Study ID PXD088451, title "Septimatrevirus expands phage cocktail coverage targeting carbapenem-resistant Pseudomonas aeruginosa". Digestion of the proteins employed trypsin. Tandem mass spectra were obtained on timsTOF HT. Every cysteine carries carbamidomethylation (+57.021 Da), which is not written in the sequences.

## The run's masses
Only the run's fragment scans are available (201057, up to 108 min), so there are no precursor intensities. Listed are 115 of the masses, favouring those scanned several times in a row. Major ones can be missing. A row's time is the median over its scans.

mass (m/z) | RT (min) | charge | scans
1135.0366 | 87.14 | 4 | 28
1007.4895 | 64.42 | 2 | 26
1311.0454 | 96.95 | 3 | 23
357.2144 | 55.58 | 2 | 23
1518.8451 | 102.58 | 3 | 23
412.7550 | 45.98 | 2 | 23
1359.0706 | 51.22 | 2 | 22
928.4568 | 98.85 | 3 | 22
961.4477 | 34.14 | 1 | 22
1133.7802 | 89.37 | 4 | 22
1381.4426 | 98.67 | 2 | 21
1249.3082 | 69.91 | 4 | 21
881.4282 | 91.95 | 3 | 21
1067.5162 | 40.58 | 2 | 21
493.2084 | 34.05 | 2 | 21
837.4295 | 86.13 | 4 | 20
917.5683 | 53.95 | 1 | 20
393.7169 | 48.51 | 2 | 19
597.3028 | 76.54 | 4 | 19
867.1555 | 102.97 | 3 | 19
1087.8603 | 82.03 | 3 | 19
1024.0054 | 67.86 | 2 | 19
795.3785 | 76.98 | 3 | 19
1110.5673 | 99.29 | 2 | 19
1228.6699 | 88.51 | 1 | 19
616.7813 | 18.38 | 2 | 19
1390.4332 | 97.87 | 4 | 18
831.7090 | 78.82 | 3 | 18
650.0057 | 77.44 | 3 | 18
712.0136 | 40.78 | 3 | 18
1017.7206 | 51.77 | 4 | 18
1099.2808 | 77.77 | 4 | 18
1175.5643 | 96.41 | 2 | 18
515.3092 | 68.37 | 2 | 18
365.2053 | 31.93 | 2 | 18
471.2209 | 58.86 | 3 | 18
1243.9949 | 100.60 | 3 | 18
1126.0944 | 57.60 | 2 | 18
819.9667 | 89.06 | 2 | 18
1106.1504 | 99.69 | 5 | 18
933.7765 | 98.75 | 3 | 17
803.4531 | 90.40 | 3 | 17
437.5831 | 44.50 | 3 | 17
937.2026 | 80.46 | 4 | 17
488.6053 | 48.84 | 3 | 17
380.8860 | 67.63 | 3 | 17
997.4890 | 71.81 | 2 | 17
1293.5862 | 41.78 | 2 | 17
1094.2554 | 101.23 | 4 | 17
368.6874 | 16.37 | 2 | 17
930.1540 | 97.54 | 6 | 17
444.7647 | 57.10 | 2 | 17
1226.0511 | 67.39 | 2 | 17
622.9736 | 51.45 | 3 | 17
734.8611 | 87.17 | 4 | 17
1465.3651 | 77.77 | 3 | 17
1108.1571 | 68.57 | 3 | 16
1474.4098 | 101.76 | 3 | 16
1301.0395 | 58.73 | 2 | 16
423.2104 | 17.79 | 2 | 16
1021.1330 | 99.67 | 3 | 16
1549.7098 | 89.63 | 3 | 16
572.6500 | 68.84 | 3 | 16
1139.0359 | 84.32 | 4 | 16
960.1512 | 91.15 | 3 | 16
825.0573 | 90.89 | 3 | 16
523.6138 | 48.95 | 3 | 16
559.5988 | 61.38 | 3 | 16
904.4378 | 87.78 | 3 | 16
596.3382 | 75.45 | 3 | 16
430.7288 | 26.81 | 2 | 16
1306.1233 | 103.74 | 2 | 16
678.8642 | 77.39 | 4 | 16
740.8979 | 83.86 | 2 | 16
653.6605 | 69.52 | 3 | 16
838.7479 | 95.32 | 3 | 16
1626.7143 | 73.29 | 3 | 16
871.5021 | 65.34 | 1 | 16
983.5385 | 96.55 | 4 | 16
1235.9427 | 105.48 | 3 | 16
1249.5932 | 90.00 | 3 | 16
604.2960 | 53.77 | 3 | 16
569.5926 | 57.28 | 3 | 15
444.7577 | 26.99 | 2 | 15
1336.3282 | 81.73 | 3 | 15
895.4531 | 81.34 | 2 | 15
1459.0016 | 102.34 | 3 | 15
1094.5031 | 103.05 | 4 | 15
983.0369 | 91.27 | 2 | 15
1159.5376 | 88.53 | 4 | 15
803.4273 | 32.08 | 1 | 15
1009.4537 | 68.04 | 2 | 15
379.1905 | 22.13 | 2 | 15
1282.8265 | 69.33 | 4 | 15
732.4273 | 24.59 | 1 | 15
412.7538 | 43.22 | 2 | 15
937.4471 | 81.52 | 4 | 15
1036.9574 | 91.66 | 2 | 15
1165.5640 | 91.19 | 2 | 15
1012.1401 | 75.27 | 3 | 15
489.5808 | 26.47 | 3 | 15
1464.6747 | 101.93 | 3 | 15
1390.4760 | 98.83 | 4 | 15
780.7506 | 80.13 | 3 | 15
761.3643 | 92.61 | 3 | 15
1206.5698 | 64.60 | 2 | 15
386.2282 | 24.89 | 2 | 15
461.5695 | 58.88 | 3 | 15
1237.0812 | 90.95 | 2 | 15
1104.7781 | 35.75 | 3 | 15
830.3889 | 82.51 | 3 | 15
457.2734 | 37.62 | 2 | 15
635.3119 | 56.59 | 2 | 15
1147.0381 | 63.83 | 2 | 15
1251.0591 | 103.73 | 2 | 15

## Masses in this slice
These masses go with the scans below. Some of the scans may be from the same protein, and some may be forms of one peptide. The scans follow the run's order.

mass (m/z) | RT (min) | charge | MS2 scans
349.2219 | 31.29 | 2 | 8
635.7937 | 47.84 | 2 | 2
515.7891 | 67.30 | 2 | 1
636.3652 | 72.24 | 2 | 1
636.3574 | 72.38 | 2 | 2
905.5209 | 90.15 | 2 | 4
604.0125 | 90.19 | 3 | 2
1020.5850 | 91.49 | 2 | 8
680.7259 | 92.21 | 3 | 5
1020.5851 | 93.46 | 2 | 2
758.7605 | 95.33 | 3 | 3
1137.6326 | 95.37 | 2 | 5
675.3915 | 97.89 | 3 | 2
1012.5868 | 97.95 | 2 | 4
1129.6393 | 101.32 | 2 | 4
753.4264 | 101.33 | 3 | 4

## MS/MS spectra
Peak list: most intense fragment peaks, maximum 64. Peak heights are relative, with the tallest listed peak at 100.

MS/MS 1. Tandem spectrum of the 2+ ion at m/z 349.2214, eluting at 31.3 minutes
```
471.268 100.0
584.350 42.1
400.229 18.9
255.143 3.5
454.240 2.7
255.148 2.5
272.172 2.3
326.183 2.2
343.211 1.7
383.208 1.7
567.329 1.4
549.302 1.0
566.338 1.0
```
Explained peaks: {"255.143": "y2-NH3", "272.172": "y2", "326.183": "y3-NH3", "343.211": "y3", "383.208": "y4-NH3", "400.229": "y4", "454.240": "y5-NH3", "471.268": "y5", "567.329": "y6-NH3", "584.350": "y6"}
Sequences that fit:
1. ILAGAPR 0.99

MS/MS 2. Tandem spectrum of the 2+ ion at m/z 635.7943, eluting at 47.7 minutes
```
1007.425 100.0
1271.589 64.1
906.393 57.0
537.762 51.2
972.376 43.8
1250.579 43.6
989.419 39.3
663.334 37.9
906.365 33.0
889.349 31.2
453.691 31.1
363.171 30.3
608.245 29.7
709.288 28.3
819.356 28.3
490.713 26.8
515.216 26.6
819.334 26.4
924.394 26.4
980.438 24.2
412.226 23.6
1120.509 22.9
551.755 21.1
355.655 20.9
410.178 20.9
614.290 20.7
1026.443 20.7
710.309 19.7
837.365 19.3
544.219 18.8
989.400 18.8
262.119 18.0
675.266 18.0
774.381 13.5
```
Explained peaks: {"262.119": "b2", "363.171": "b3", "608.245": "b5", "663.334": "y7", "709.288": "b6", "819.356": "b8-H2O", "837.365": "b8", "906.365": "b9-H2O", "924.394": "b9", "1007.425": "b10-H2O", "1120.509": "b11-H2O"}
Sequences that fit:
1. FNTMNTGASTIN 0.99

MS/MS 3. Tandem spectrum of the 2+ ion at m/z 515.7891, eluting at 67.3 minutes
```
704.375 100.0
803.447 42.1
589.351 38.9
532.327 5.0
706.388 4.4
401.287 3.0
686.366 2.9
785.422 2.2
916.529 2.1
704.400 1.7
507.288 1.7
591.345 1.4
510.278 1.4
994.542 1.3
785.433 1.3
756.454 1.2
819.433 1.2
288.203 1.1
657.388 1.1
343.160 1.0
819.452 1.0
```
Explained peaks: {"288.203": "y2", "401.287": "y3", "532.327": "y4", "589.351": "y5", "686.366": "y6-H2O", "704.375": "y6", "785.433": "y7-H2O", "803.447": "y7", "916.529": "y8"}
Sequences that fit:
1. GGLVDGMILR 0.99

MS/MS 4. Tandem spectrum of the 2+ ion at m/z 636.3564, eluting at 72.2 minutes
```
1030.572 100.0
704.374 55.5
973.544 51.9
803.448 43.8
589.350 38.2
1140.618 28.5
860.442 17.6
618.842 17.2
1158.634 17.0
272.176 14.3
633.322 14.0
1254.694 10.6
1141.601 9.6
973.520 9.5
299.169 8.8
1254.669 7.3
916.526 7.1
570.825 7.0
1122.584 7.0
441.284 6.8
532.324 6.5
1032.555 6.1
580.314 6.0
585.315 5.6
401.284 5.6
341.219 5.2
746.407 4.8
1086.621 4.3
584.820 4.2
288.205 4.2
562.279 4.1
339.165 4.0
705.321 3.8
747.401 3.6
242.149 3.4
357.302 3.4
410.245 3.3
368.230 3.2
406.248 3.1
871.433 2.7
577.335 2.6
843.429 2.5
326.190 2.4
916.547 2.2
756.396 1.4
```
Relative to scan 3, the neutral mass is about 241.13 Da heavier. Recurring here: that scan's y2, y3, y4, y5, y6, y7 and y8.
Explained peaks: {"242.149": "b2", "288.205": "y2", "299.169": "b3", "339.165": "b4-NH3", "401.284": "y3", "532.324": "y4", "570.825": "y11-H2O^2+", "589.350": "y5", "704.374": "y6", "803.448": "y7", "871.433": "b9", "916.526": "y8", "973.544": "y9", "1030.572": "y10", "1140.618": "y11-H2O", "1141.601": "y11-NH3", "1158.634": "y11"}
Sequences that fit:
1. LQGGLVDGMILR 0.90

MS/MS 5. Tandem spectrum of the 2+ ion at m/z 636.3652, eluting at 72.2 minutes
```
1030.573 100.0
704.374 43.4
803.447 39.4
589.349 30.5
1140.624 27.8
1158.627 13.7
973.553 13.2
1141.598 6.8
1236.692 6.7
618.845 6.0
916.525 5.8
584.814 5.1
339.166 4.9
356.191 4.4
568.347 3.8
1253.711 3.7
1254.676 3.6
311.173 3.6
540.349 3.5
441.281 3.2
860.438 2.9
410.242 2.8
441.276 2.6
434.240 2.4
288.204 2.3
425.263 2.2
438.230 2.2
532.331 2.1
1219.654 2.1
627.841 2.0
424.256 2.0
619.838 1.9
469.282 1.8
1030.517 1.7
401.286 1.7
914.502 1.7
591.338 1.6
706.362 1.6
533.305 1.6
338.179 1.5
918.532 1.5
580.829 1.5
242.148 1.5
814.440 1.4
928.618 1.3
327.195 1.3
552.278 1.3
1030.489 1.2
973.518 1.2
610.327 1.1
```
Same precursor as scan 4 and at about the same time. The peaks in common include scan 4's y4, y5, y6, y7, y8, y9, y10 and y11.
Explained peaks: {"242.148": "b2", "288.204": "y2", "338.179": "b4-H2O", "339.166": "b4-NH3", "356.191": "b4", "401.286": "y3", "441.281": "a5", "469.282": "b5", "532.331": "y4", "540.349": "a6", "568.347": "b6", "589.349": "y5", "627.841": "p-NH3^2+", "704.374": "y6", "803.447": "y7", "916.525": "y8", "973.553": "y9", "1030.573": "y10", "1140.624": "y11-H2O", "1141.598": "y11-NH3", "1158.627": "y11"}
Sequences that fit:
1. LQGGLVDGMILR 0.99

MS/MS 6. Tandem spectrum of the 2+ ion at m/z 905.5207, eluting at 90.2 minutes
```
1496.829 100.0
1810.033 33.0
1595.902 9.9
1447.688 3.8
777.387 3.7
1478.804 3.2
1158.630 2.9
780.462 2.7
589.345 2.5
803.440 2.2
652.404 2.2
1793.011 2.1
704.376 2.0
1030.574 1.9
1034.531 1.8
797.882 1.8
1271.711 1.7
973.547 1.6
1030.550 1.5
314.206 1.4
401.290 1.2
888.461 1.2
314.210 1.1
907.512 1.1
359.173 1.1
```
Compared with scan 5, this peptide measures about 538.31 Da heavier. The peaks in common include that scan's y3, y5, y6, y7, y9, y10 and y11. Moved by the same mass: that scan's b2 to 780.462 (b7 here).
Explained peaks: {"314.206": "b3", "401.290": "y3", "589.345": "y5", "652.404": "b6", "704.376": "y6", "780.462": "b7", "803.440": "y7", "973.547": "y9", "1030.574": "y10", "1158.630": "y11", "1271.711": "y12", "1478.804": "y14-H2O", "1496.829": "y14", "1595.902": "y15", "1810.033": "p"}
Sequences that fit:
1. TLVPQLQGGLVDGMILR 0.99

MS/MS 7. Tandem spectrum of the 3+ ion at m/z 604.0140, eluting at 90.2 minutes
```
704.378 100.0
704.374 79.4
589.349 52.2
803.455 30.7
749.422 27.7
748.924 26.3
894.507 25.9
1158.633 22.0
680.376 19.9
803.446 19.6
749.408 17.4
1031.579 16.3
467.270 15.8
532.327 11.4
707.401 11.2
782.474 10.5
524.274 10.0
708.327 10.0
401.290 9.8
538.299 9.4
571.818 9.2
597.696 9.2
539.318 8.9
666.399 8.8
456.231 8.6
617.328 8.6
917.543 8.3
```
Same neutral mass as scan 6, in a different charge state and at about the same time. Recurring here: scan 6's y3, y5, y6, y7 and y11.
Explained peaks: {"401.290": "y3", "532.327": "y4", "539.318": "b5", "589.349": "y5", "704.378": "y6", "748.924": "y14^2+", "749.422": "y14^2+ M+1", "803.446": "y7", "894.507": "b9", "1158.633": "y11"}
Sequences that fit:
1. TLVPQLQGGLVDGMILR 0.99

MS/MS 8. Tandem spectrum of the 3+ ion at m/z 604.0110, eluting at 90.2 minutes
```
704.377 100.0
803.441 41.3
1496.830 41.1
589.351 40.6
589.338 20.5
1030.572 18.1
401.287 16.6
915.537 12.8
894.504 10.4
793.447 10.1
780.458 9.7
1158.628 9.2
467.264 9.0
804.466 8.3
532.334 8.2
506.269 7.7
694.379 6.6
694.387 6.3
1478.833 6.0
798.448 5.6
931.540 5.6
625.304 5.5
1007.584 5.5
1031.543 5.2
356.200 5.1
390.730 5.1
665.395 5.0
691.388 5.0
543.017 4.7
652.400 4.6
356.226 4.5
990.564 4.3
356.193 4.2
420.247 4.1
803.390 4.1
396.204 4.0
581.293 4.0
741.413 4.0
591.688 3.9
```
Same precursor as scan 7 and at about the same time. The peaks in common include scan 7's b9, y3, y4, y5, y6, y7 and y11.
Explained peaks: {"356.193": "int(LQGG)", "401.287": "y3", "467.264": "int(PQLQ)", "532.334": "y4", "589.351": "y5", "652.400": "b6", "691.388": "y13-H2O^2+", "704.377": "y6", "780.458": "b7", "798.448": "y15^2+", "803.441": "y7", "894.504": "b9", "990.564": "b10-NH3", "1007.584": "b10", "1030.572": "y10", "1158.628": "y11", "1478.833": "y14-H2O", "1496.830": "y14"}
Sequences that fit:
1. TLVPQLQGGLVDGMILR 0.99

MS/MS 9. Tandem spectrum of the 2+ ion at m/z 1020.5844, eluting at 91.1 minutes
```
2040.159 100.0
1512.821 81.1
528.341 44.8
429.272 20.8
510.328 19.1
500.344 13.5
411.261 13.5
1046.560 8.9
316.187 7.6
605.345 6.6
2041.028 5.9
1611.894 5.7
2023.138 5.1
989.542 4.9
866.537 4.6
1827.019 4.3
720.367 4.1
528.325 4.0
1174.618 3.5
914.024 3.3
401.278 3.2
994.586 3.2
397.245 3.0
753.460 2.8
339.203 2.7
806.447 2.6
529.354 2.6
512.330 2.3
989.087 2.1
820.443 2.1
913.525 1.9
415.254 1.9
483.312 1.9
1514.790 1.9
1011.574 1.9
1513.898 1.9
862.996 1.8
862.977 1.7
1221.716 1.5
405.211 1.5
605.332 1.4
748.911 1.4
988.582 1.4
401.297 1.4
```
Explained peaks: {"316.187": "b3", "339.203": "int(PQL)", "401.278": "a4", "411.261": "b4-H2O", "429.272": "b4", "500.344": "a5", "510.328": "b5-H2O", "528.341": "b5", "605.345": "y5", "720.367": "y6", "753.460": "b7", "806.447": "y15^2+", "862.996": "y16^2+", "866.537": "b8", "913.525": "y17^2+", "914.024": "y17^2+ M+1", "988.582": "p-CH4SO^2+", "989.087": "p-CH4SO^2+ M+1", "989.542": "y9", "994.586": "b9", "1011.574": "p-H2O^2+", "1046.560": "y10", "1174.618": "y11", "1221.716": "b12", "1512.821": "y14", "1611.894": "y15", "2040.159": "p"}
Sequences that fit:
1. TLTLVPQLQGGLVDGM[Oxidation]ILR 0.99

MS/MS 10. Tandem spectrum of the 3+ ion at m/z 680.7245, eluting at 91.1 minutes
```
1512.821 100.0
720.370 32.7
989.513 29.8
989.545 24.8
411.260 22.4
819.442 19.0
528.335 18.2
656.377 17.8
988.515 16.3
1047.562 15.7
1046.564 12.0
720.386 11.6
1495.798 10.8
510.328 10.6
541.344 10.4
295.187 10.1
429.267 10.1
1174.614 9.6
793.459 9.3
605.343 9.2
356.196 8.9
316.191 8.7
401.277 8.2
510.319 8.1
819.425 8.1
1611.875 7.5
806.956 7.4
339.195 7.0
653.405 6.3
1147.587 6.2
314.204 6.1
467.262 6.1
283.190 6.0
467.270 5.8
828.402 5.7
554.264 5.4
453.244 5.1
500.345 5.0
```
Same neutral mass as scan 9, in a different charge state and at about the same time. The peaks in common include scan 9's b5, y5, y6, y9, y10, y11, y14 and y15.
Explained peaks: {"314.204": "int(TLV)", "316.191": "b3", "401.277": "a4", "411.260": "b4-H2O", "429.267": "b4", "467.262": "int(PQLQ)", "500.345": "a5", "510.328": "b5-H2O", "528.335": "b5", "541.344": "y5-CH4SO", "605.343": "y5", "720.370": "y6", "819.442": "y7", "989.545": "y9", "1046.564": "y10", "1174.614": "y11", "1495.798": "y14-NH3", "1512.821": "y14", "1611.875": "y15"}
Sequences that fit:
1. TLTLVPQLQGGLVDGM[Oxidation]ILR 0.99

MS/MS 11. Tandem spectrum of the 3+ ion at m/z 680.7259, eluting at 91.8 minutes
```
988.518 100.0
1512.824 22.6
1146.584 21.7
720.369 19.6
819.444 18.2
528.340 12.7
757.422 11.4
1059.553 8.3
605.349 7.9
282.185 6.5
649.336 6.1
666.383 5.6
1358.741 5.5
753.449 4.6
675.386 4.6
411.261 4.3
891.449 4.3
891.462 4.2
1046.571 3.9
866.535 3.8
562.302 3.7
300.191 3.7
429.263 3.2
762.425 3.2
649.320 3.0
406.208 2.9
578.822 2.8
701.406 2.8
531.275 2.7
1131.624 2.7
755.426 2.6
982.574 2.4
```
Same neutral mass as scan 9, in a different charge state. Shared peaks include that scan's b4, b5, b7, b8, y5, y6, y10 and y14.
Explained peaks: {"411.261": "b4-H2O", "429.263": "b4", "528.340": "b5", "605.349": "y5", "720.369": "y6", "753.449": "b7", "819.444": "y7", "866.535": "b8", "982.574": "y10-CH4SO", "1046.571": "y10", "1512.824": "y14"}
Sequences that fit:
1. TLTLVPQLQGGLVDGM[Oxidation]ILR 0.90

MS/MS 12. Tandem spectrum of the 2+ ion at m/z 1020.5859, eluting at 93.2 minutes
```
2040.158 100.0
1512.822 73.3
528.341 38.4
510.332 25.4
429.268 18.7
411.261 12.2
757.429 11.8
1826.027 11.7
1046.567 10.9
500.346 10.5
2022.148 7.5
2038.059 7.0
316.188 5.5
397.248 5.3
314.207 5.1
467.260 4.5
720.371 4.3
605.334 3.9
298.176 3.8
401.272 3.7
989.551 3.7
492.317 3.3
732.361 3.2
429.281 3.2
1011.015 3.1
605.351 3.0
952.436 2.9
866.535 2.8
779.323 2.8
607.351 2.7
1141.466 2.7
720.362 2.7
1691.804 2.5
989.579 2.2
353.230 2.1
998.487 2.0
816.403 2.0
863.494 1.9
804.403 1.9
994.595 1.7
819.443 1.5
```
Same neutral mass as scan 11, in a different charge state. Recurring here: scan 11's b4, b5, b8, y5, y6, y7, y10 and y14.
Explained peaks: {"298.176": "b3-H2O", "314.207": "int(TLV)", "316.188": "b3", "411.261": "b4-H2O", "429.268": "b4", "467.260": "int(PQLQ)", "500.346": "a5", "510.332": "b5-H2O", "528.341": "b5", "605.351": "y5", "720.371": "y6", "819.443": "y7", "866.535": "b8", "989.551": "y9", "994.595": "b9", "1046.567": "y10", "1512.822": "y14", "1826.027": "y17", "2040.158": "p"}
Sequences that fit:
1. TLTLVPQLQGGLVDGM[Oxidation]ILR 0.99

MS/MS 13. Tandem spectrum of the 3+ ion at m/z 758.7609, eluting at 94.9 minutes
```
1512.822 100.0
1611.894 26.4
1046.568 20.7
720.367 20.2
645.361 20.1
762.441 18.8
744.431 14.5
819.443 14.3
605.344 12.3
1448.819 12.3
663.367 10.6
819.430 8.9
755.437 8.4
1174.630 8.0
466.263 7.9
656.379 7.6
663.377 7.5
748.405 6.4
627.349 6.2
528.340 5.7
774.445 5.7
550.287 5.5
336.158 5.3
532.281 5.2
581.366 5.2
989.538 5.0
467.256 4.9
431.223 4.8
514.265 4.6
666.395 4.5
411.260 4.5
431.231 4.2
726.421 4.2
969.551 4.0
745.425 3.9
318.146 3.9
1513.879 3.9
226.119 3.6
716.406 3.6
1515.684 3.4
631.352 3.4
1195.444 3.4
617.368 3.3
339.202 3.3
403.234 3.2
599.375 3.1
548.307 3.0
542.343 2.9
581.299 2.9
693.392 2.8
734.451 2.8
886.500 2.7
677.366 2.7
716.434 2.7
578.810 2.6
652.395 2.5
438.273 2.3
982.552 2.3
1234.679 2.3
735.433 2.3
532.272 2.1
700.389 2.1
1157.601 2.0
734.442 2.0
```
Against scan 12, this peptide measures about 234.10 Da heavier. The peaks in common include scan 12's y5, y6, y7, y9, y10 and y14. Moved by the same mass: scan 12's b3 to 550.287 (b5 here), b4 to 663.367 (b6 here), b5 to 762.441 (b7 here).
Explained peaks: {"226.119": "int(PQ)", "318.146": "b3-H2O", "336.158": "b3", "339.202": "int(PQL)", "411.260": "int(TLVP)", "431.231": "b4-H2O", "438.273": "int(LVPQ)", "532.272": "b5-H2O", "550.287": "b5", "578.810": "y11-H2O^2+", "605.344": "y5", "645.361": "b6-H2O", "663.367": "b6", "720.367": "y6", "734.442": "a7", "744.431": "b7-H2O", "748.405": "y14-NH3^2+", "755.437": "y7-CH4SO", "762.441": "b7", "819.443": "y7", "969.551": "b9-H2O", "989.538": "y9", "1046.568": "y10", "1157.601": "y11-NH3", "1174.630": "y11", "1448.819": "y14-CH4SO", "1512.822": "y14", "1611.894": "y15"}
Sequences that fit:
1. AYTLTLVPQLQGGLVDGM[Oxidation]ILR 0.99

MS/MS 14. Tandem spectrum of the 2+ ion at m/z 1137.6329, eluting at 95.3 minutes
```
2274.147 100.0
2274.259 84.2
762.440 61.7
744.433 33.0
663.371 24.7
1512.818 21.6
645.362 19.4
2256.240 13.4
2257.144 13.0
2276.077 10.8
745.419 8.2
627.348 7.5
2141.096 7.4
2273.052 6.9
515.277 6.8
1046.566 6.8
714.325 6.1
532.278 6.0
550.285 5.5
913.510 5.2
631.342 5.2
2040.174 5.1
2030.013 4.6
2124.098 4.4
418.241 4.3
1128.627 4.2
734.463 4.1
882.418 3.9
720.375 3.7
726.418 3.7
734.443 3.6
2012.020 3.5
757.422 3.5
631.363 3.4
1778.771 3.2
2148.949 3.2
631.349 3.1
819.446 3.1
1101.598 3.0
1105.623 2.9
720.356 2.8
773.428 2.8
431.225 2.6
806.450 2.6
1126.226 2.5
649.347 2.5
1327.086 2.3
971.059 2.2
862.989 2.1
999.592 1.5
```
Same neutral mass as scan 13, at another charge and at about the same time. Shared peaks include scan 13's b5, b6, b7, y6, y7, y10 and y14.
Explained peaks: {"431.225": "b4-H2O", "515.277": "y10-NH3^2+", "532.278": "b5-H2O", "550.285": "b5", "645.362": "b6-H2O", "663.371": "b6", "720.375": "y6", "734.443": "a7", "744.433": "b7-H2O", "762.440": "b7", "806.450": "y15^2+", "819.446": "y7", "862.989": "y16^2+", "913.510": "y17^2+", "1046.566": "y10", "1128.627": "p-H2O^2+", "1512.818": "y14", "2040.174": "y19", "2274.259": "p"}
Sequences that fit:
1. AYTLTLVPQLQGGLVDGM[Oxidation]ILR 0.90

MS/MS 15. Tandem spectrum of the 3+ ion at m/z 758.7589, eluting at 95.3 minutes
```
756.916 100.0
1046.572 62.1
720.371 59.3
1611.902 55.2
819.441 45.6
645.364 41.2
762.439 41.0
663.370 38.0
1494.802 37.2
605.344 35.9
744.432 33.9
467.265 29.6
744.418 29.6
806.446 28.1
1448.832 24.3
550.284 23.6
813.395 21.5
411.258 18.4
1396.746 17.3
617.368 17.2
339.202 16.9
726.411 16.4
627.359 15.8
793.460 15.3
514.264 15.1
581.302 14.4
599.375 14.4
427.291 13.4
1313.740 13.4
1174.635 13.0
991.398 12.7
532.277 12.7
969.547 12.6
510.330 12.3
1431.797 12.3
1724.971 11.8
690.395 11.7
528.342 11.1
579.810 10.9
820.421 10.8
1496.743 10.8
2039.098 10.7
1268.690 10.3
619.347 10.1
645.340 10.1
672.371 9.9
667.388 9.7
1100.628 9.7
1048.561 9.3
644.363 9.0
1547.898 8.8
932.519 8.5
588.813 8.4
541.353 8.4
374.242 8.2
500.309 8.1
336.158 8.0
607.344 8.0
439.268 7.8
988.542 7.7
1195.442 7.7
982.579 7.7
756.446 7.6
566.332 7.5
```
Same neutral mass as scan 14, in a different charge state and at about the same time. Recurring here: scan 14's b5, b6, b7, y6, y7, y10 and y15^2+.
Explained peaks: {"336.158": "b3", "339.202": "int(PQL)", "411.258": "int(TLVP)", "427.291": "int(LTLV)", "467.265": "int(PQLQ)", "532.277": "b5-H2O", "550.284": "b5", "581.302": "int(PQLQGG)", "605.344": "y5", "644.363": "y12^2+", "645.364": "b6-H2O", "663.370": "b6", "720.371": "y6", "744.432": "b7-H2O", "756.916": "y14^2+", "762.439": "b7", "806.446": "y15^2+", "819.441": "y7", "932.519": "y8", "969.547": "b9-H2O", "1046.572": "y10", "1100.628": "b10", "1174.635": "y11", "1268.690": "b12-NH3", "1494.802": "y14-H2O", "1547.898": "y15-CH4SO", "1611.902": "y15", "1724.971": "y16"}
Sequences that fit:
1. AYTLTLVPQLQGGLVDGM[Oxidation]ILR 0.99

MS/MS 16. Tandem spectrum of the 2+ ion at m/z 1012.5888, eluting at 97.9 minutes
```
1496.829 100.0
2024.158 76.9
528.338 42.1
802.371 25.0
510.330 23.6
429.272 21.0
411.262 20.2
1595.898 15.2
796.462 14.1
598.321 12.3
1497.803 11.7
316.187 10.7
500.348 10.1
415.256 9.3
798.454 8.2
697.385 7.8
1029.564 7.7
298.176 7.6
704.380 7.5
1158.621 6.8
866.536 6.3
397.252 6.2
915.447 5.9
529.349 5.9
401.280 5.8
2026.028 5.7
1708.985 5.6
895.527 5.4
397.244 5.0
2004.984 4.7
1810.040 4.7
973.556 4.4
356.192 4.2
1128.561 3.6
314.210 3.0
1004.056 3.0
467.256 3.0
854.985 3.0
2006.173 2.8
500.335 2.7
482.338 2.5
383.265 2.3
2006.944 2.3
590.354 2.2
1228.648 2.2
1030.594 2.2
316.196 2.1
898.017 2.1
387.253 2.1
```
Compared with scan 10, this peptide measures about 15.99 Da lighter. The peaks in common include scan 10's b3, b4 and b5. Shifted by that mass: scan 10's y6 to 704.380, y9 to 973.556, y11 to 1158.621, y14 to 1496.829, y15 to 1595.898.
Explained peaks: {"298.176": "b3-H2O", "314.210": "int(TLV)", "316.187": "b3", "356.192": "int(LQGG)", "401.280": "a4", "411.262": "b4-H2O", "429.272": "b4", "500.348": "a5", "510.330": "b5-H2O", "528.338": "b5", "704.380": "y6", "798.454": "y15^2+", "854.985": "y16^2+", "866.536": "b8", "973.556": "y9", "1158.621": "y11", "1496.829": "y14", "1595.898": "y15", "1708.985": "y16", "1810.040": "y17", "2024.158": "p"}
Sequences that fit:
1. TLTLVPQLQGGLVDGMILR 0.90

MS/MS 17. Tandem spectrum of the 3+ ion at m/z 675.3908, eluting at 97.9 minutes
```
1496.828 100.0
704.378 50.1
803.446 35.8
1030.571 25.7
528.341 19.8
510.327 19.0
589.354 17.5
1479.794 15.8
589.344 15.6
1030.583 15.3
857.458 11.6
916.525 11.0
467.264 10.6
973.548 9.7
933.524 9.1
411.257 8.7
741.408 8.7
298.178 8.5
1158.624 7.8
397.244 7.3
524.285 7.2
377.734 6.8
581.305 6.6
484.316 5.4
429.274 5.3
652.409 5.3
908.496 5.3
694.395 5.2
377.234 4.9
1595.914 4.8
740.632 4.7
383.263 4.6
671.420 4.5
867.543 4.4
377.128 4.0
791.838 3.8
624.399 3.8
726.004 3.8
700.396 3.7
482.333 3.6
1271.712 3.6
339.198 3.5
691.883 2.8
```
The same neutral mass as scan 16, at another charge and at about the same time. Shared peaks include scan 16's b4, b5, y6, y9, y11, y14 and y15.
Explained peaks: {"298.178": "b3-H2O", "411.257": "b4-H2O", "429.274": "b4", "467.264": "int(PQLQ)", "510.327": "b5-H2O", "524.285": "int(PQLQG)", "528.341": "b5", "581.305": "int(PQLQGG)", "589.344": "y5", "691.883": "y13-NH3^2+", "700.396": "y13^2+", "704.378": "y6", "803.446": "y7", "916.525": "y8", "973.548": "y9", "1030.571": "y10", "1158.624": "y11", "1271.712": "y12", "1479.794": "y14-NH3", "1496.828": "y14", "1595.914": "y15"}
Sequences that fit:
1. TLTLVPQLQGGLVDGMILR 0.99

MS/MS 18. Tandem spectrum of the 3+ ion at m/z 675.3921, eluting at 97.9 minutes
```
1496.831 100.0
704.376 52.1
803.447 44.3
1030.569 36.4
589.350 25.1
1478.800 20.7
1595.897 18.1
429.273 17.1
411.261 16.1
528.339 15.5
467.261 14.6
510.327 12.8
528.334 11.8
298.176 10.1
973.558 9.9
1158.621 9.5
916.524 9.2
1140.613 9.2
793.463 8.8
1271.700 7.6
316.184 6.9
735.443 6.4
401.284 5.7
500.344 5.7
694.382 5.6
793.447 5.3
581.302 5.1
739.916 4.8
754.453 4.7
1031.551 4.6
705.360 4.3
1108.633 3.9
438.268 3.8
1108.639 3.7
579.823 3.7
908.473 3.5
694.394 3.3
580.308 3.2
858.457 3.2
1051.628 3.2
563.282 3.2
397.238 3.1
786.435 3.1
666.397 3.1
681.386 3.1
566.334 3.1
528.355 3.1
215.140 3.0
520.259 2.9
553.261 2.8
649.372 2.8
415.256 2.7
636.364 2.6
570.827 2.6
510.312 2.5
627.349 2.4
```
Same precursor as scan 17 and at about the same time. Shared peaks include scan 17's y7, y8, y9, y10, y11, y12, y14 and y15.
Explained peaks: {"215.140": "b2", "298.176": "b3-H2O", "316.184": "b3", "401.284": "y3", "411.261": "b4-H2O", "429.273": "b4", "467.261": "int(PQLQ)", "500.344": "a5", "510.327": "b5-H2O", "528.339": "b5", "579.823": "y11^2+", "581.302": "int(PQLQGG)", "589.350": "y5", "627.349": "y12-H2O^2+", "636.364": "y12^2+", "704.376": "y6", "735.443": "b7-H2O", "739.916": "y14-H2O^2+", "803.447": "y7", "916.524": "y8", "973.558": "y9", "1030.569": "y10", "1051.628": "b10", "1108.633": "b11", "1140.613": "y11-H2O", "1158.621": "y11", "1271.700": "y12", "1478.800": "y14-H2O", "1496.831": "y14", "1595.897": "y15"}
Sequences that fit:
1. TLTLVPQLQGGLVDGMILR 0.99

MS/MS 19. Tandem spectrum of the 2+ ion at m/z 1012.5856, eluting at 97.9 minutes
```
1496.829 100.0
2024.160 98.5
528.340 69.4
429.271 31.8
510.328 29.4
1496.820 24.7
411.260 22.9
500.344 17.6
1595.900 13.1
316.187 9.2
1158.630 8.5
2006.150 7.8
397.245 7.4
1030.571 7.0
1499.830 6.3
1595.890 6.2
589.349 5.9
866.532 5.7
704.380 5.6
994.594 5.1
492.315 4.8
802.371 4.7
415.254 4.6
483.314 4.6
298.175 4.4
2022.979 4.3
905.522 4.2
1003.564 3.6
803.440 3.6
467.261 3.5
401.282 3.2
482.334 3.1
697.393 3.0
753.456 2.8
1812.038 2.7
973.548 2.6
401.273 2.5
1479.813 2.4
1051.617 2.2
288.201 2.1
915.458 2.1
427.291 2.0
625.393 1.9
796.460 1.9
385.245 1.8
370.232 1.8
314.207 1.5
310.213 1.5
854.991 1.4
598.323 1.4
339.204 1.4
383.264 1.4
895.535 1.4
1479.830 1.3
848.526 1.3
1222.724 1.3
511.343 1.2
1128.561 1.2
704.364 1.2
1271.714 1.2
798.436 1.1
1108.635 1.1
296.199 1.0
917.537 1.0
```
The same neutral mass as scan 18, at another charge and at about the same time. Recurring here: scan 18's y6, y7, y9, y10, y11, y12, y14 and y15.
Explained peaks: {"288.201": "y2", "296.199": "int(TLV-H2O)", "298.175": "b3-H2O", "310.213": "int(LVP)", "314.207": "int(TLV)", "316.187": "b3", "339.204": "int(PQL)", "401.273": "a4", "401.282": "y3", "411.260": "b4-H2O", "427.291": "int(LTLV)", "429.271": "b4", "467.261": "int(PQLQ)", "500.344": "a5", "510.328": "b5-H2O", "528.340": "b5", "589.349": "y5", "625.393": "b6", "704.380": "y6", "753.456": "b7", "803.440": "y7", "848.526": "b8-H2O", "854.991": "y16^2+", "866.532": "b8", "905.522": "y17^2+", "973.548": "y9", "994.594": "b9", "1003.564": "p-H2O^2+", "1030.571": "y10", "1051.617": "b10", "1108.635": "b11", "1158.630": "y11", "1271.714": "y12", "1479.813": "y14-NH3", "1496.829": "y14", "1595.890": "y15", "2024.160": "p"}
Sequences that fit:
1. TLTLVPQLQGGLVDGMILR 0.99

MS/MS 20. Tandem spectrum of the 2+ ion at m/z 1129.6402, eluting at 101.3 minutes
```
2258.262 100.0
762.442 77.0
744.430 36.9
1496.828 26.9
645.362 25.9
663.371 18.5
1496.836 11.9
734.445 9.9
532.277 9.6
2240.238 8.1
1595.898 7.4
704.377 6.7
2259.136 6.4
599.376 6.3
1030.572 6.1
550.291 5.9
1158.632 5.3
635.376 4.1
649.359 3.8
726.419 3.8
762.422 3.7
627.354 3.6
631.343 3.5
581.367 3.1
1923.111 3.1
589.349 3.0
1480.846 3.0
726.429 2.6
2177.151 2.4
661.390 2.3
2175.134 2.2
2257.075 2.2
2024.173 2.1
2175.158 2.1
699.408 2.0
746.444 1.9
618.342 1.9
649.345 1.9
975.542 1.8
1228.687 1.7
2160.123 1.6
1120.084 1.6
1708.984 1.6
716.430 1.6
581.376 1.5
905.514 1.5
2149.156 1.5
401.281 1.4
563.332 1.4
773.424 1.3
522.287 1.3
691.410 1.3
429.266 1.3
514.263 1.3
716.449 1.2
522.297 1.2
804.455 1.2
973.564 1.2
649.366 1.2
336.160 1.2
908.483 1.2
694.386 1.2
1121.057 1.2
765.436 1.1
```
Relative to scan 14, the neutral mass is about 15.99 Da lighter. Shared peaks include that scan's b5, b6 and b7. Moved by the same mass, divided by the ion's charge: scan 14's y6 to 704.377, y10 to 1030.572, y14 to 1496.828, y17^2+ to 905.514, y19 to 2024.173.
Explained peaks: {"336.160": "b3", "522.297": "a5", "532.277": "b5-H2O", "550.291": "b5", "589.349": "y5", "627.354": "y12-H2O^2+", "635.376": "a6", "645.362": "b6-H2O", "663.371": "b6", "704.377": "y6", "734.445": "a7", "744.430": "b7-H2O", "762.442": "b7", "905.514": "y17^2+", "973.564": "y9", "1030.572": "y10", "1158.632": "y11", "1228.687": "b11", "1496.828": "y14", "1595.898": "y15", "1708.984": "y16", "1923.111": "y18", "2024.173": "y19", "2258.262": "p"}
Sequences that fit:
1. AYTLTLVPQLQGGLVDGMILR 0.99

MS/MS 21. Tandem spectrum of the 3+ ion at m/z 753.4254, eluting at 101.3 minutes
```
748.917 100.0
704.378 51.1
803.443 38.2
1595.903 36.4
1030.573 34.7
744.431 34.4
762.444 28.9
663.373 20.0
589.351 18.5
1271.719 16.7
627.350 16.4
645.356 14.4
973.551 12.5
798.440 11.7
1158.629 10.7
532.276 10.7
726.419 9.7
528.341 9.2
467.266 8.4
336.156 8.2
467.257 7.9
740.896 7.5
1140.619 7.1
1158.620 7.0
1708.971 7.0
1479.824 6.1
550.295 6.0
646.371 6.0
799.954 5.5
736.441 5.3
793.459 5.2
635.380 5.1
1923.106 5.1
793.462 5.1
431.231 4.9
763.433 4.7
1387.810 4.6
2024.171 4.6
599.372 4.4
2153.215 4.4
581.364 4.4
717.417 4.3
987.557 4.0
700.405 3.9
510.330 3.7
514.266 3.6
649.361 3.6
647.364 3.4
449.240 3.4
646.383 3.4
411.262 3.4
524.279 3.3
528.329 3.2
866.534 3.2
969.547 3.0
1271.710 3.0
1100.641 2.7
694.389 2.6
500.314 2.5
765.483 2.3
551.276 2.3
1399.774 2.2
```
Same neutral mass as scan 20, at another charge and at about the same time. Shared peaks include that scan's y6, y9, y10, y11, y15, y16, y18 and y19.
Explained peaks: {"336.156": "b3", "411.262": "int(TLVP)", "431.231": "b4-H2O", "449.240": "b4", "532.276": "b5-H2O", "550.295": "b5", "589.351": "y5", "627.350": "y12-H2O^2+", "635.380": "a6", "645.356": "b6-H2O", "663.373": "b6", "704.378": "y6", "744.431": "b7-H2O", "748.917": "y14^2+", "762.444": "b7", "798.440": "y15^2+", "803.443": "y7", "969.547": "b9-H2O", "973.551": "y9", "987.557": "b9", "1030.573": "y10", "1100.641": "b10", "1140.619": "y11-H2O", "1158.629": "y11", "1271.710": "y12", "1399.774": "y13", "1479.824": "y14-NH3", "1595.903": "y15", "1708.971": "y16", "1923.106": "y18", "2024.171": "y19"}
Sequences that fit:
1. AYTLTLVPQLQGGLVDGMILR 0.99

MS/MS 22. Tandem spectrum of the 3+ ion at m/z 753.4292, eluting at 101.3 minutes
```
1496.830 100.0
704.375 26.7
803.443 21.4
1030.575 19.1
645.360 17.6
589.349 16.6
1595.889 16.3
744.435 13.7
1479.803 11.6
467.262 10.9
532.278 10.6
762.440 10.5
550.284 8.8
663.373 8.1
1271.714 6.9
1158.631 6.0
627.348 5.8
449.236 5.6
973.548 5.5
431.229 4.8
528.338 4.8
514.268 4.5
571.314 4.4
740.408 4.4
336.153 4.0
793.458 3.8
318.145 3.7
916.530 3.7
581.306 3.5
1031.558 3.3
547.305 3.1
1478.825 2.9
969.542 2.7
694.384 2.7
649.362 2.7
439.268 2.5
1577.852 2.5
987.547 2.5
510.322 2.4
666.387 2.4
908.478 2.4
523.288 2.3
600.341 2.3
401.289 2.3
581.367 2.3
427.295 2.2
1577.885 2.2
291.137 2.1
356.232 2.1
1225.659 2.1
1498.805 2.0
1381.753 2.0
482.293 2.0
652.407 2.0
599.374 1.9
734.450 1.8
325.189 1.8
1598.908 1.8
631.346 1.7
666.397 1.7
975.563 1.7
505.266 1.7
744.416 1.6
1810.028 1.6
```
Same neutral mass as scan 20, at another charge and at about the same time. Recurring here: scan 20's b7, y5, y6, y9, y10, y11, y14 and y15.
Explained peaks: {"318.145": "b3-H2O", "325.189": "int(VPQ)", "336.153": "b3", "401.289": "y3", "427.295": "int(LTLV)", "431.229": "b4-H2O", "449.236": "b4", "467.262": "int(PQLQ)", "532.278": "b5-H2O", "550.284": "b5", "571.314": "y11-NH3^2+", "581.306": "int(PQLQGG)", "589.349": "y5", "627.348": "y12-H2O^2+", "645.360": "b6-H2O", "663.373": "b6", "704.375": "y6", "734.450": "a7", "740.408": "y14-NH3^2+", "744.435": "b7-H2O", "762.440": "b7", "803.443": "y7", "916.530": "y8", "969.542": "b9-H2O", "973.548": "y9", "987.547": "b9", "1030.575": "y10", "1158.631": "y11", "1271.714": "y12", "1381.753": "y13-H2O", "1478.825": "y14-H2O", "1479.803": "y14-NH3", "1496.830": "y14", "1577.885": "y15-H2O", "1595.889": "y15", "1810.028": "y17"}
Sequences that fit:
1. AYTLTLVPQLQGGLVDGMILR 0.99

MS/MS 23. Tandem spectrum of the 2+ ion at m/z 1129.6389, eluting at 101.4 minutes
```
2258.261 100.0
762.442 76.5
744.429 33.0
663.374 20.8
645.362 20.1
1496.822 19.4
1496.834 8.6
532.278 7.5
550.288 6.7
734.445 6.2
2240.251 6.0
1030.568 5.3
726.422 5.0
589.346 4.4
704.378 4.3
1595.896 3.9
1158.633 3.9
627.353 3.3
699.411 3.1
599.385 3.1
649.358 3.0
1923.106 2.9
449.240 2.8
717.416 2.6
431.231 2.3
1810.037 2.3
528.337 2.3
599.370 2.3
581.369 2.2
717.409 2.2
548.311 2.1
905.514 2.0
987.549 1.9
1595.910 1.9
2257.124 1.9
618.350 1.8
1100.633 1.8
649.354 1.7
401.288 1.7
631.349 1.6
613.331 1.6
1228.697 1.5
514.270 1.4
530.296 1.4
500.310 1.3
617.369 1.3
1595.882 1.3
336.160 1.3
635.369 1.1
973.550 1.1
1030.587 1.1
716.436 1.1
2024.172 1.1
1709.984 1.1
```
Same neutral mass as scan 22, at another charge and at about the same time. The peaks in common include that scan's y5, y6, y9, y10, y11, y14, y15 and y17.
Explained peaks: {"336.160": "b3", "401.288": "y3", "431.231": "b4-H2O", "449.240": "b4", "532.278": "b5-H2O", "550.288": "b5", "589.346": "y5", "627.353": "y12-H2O^2+", "645.362": "b6-H2O", "663.374": "b6", "704.378": "y6", "734.445": "a7", "744.429": "b7-H2O", "762.442": "b7", "905.514": "y17^2+", "973.550": "y9", "987.549": "b9", "1030.568": "y10", "1100.633": "b10", "1158.633": "y11", "1228.697": "b11", "1496.822": "y14", "1595.896": "y15", "1810.037": "y17", "1923.106": "y18", "2024.172": "y19", "2258.261": "p"}
Sequences that fit:
1. AYTLTLVPQLQGGLVDGMILR 0.99

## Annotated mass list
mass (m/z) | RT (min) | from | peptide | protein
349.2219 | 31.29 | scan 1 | ILAGAPR | Tail fiber protein (A0AB39AI84)
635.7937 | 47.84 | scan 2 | FNTMNTGASTIN | Tail fiber protein (A0AB39AI84)
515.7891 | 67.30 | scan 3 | GGLVDGMILR | Tail fiber protein (A0AB39AI84)
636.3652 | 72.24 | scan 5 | LQGGLVDGMILR | Tail fiber protein (A0AB39AI84)
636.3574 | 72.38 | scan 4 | LQGGLVDGMILR | Tail fiber protein (A0AB39AI84)
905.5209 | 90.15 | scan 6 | TLVPQLQGGLVDGMILR | Tail fiber protein (A0AB39AI84)
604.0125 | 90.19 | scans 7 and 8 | TLVPQLQGGLVDGMILR | Tail fiber protein (A0AB39AI84)
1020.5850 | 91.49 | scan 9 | TLTLVPQLQGGLVDGM[Oxidation]ILR | Tail fiber protein (A0AB39AI84)
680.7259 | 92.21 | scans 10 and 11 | TLTLVPQLQGGLVDGM[Oxidation]ILR | Tail fiber protein (A0AB39AI84)
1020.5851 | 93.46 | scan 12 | TLTLVPQLQGGLVDGM[Oxidation]ILR | Tail fiber protein (A0AB39AI84)
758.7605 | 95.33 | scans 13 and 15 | AYTLTLVPQLQGGLVDGM[Oxidation]ILR | Tail fiber protein (A0AB39AI84)
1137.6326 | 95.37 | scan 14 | AYTLTLVPQLQGGLVDGM[Oxidation]ILR | Tail fiber protein (A0AB39AI84)
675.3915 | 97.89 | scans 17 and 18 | TLTLVPQLQGGLVDGMILR | Tail fiber protein (A0AB39AI84)
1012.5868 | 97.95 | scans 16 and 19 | TLTLVPQLQGGLVDGMILR | Tail fiber protein (A0AB39AI84)
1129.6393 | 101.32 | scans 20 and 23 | AYTLTLVPQLQGGLVDGMILR | Tail fiber protein (A0AB39AI84)
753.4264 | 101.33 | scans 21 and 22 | AYTLTLVPQLQGGLVDGMILR | Tail fiber protein (A0AB39AI84)

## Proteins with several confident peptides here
- Scans 1, 2, 3, 4, 5, 6, 7, 8, 9, 10, 11, 12, 13, 14, 15, 16, 17, 18, 19, 20, 21, 22 and 23: 7 peptides of Tail fiber protein (A0AB39AI84, Pseudomonas phage Baskent_P2_ICU). These scans cover residues 256-276, 279-290 and 331-337 of its 964 residues.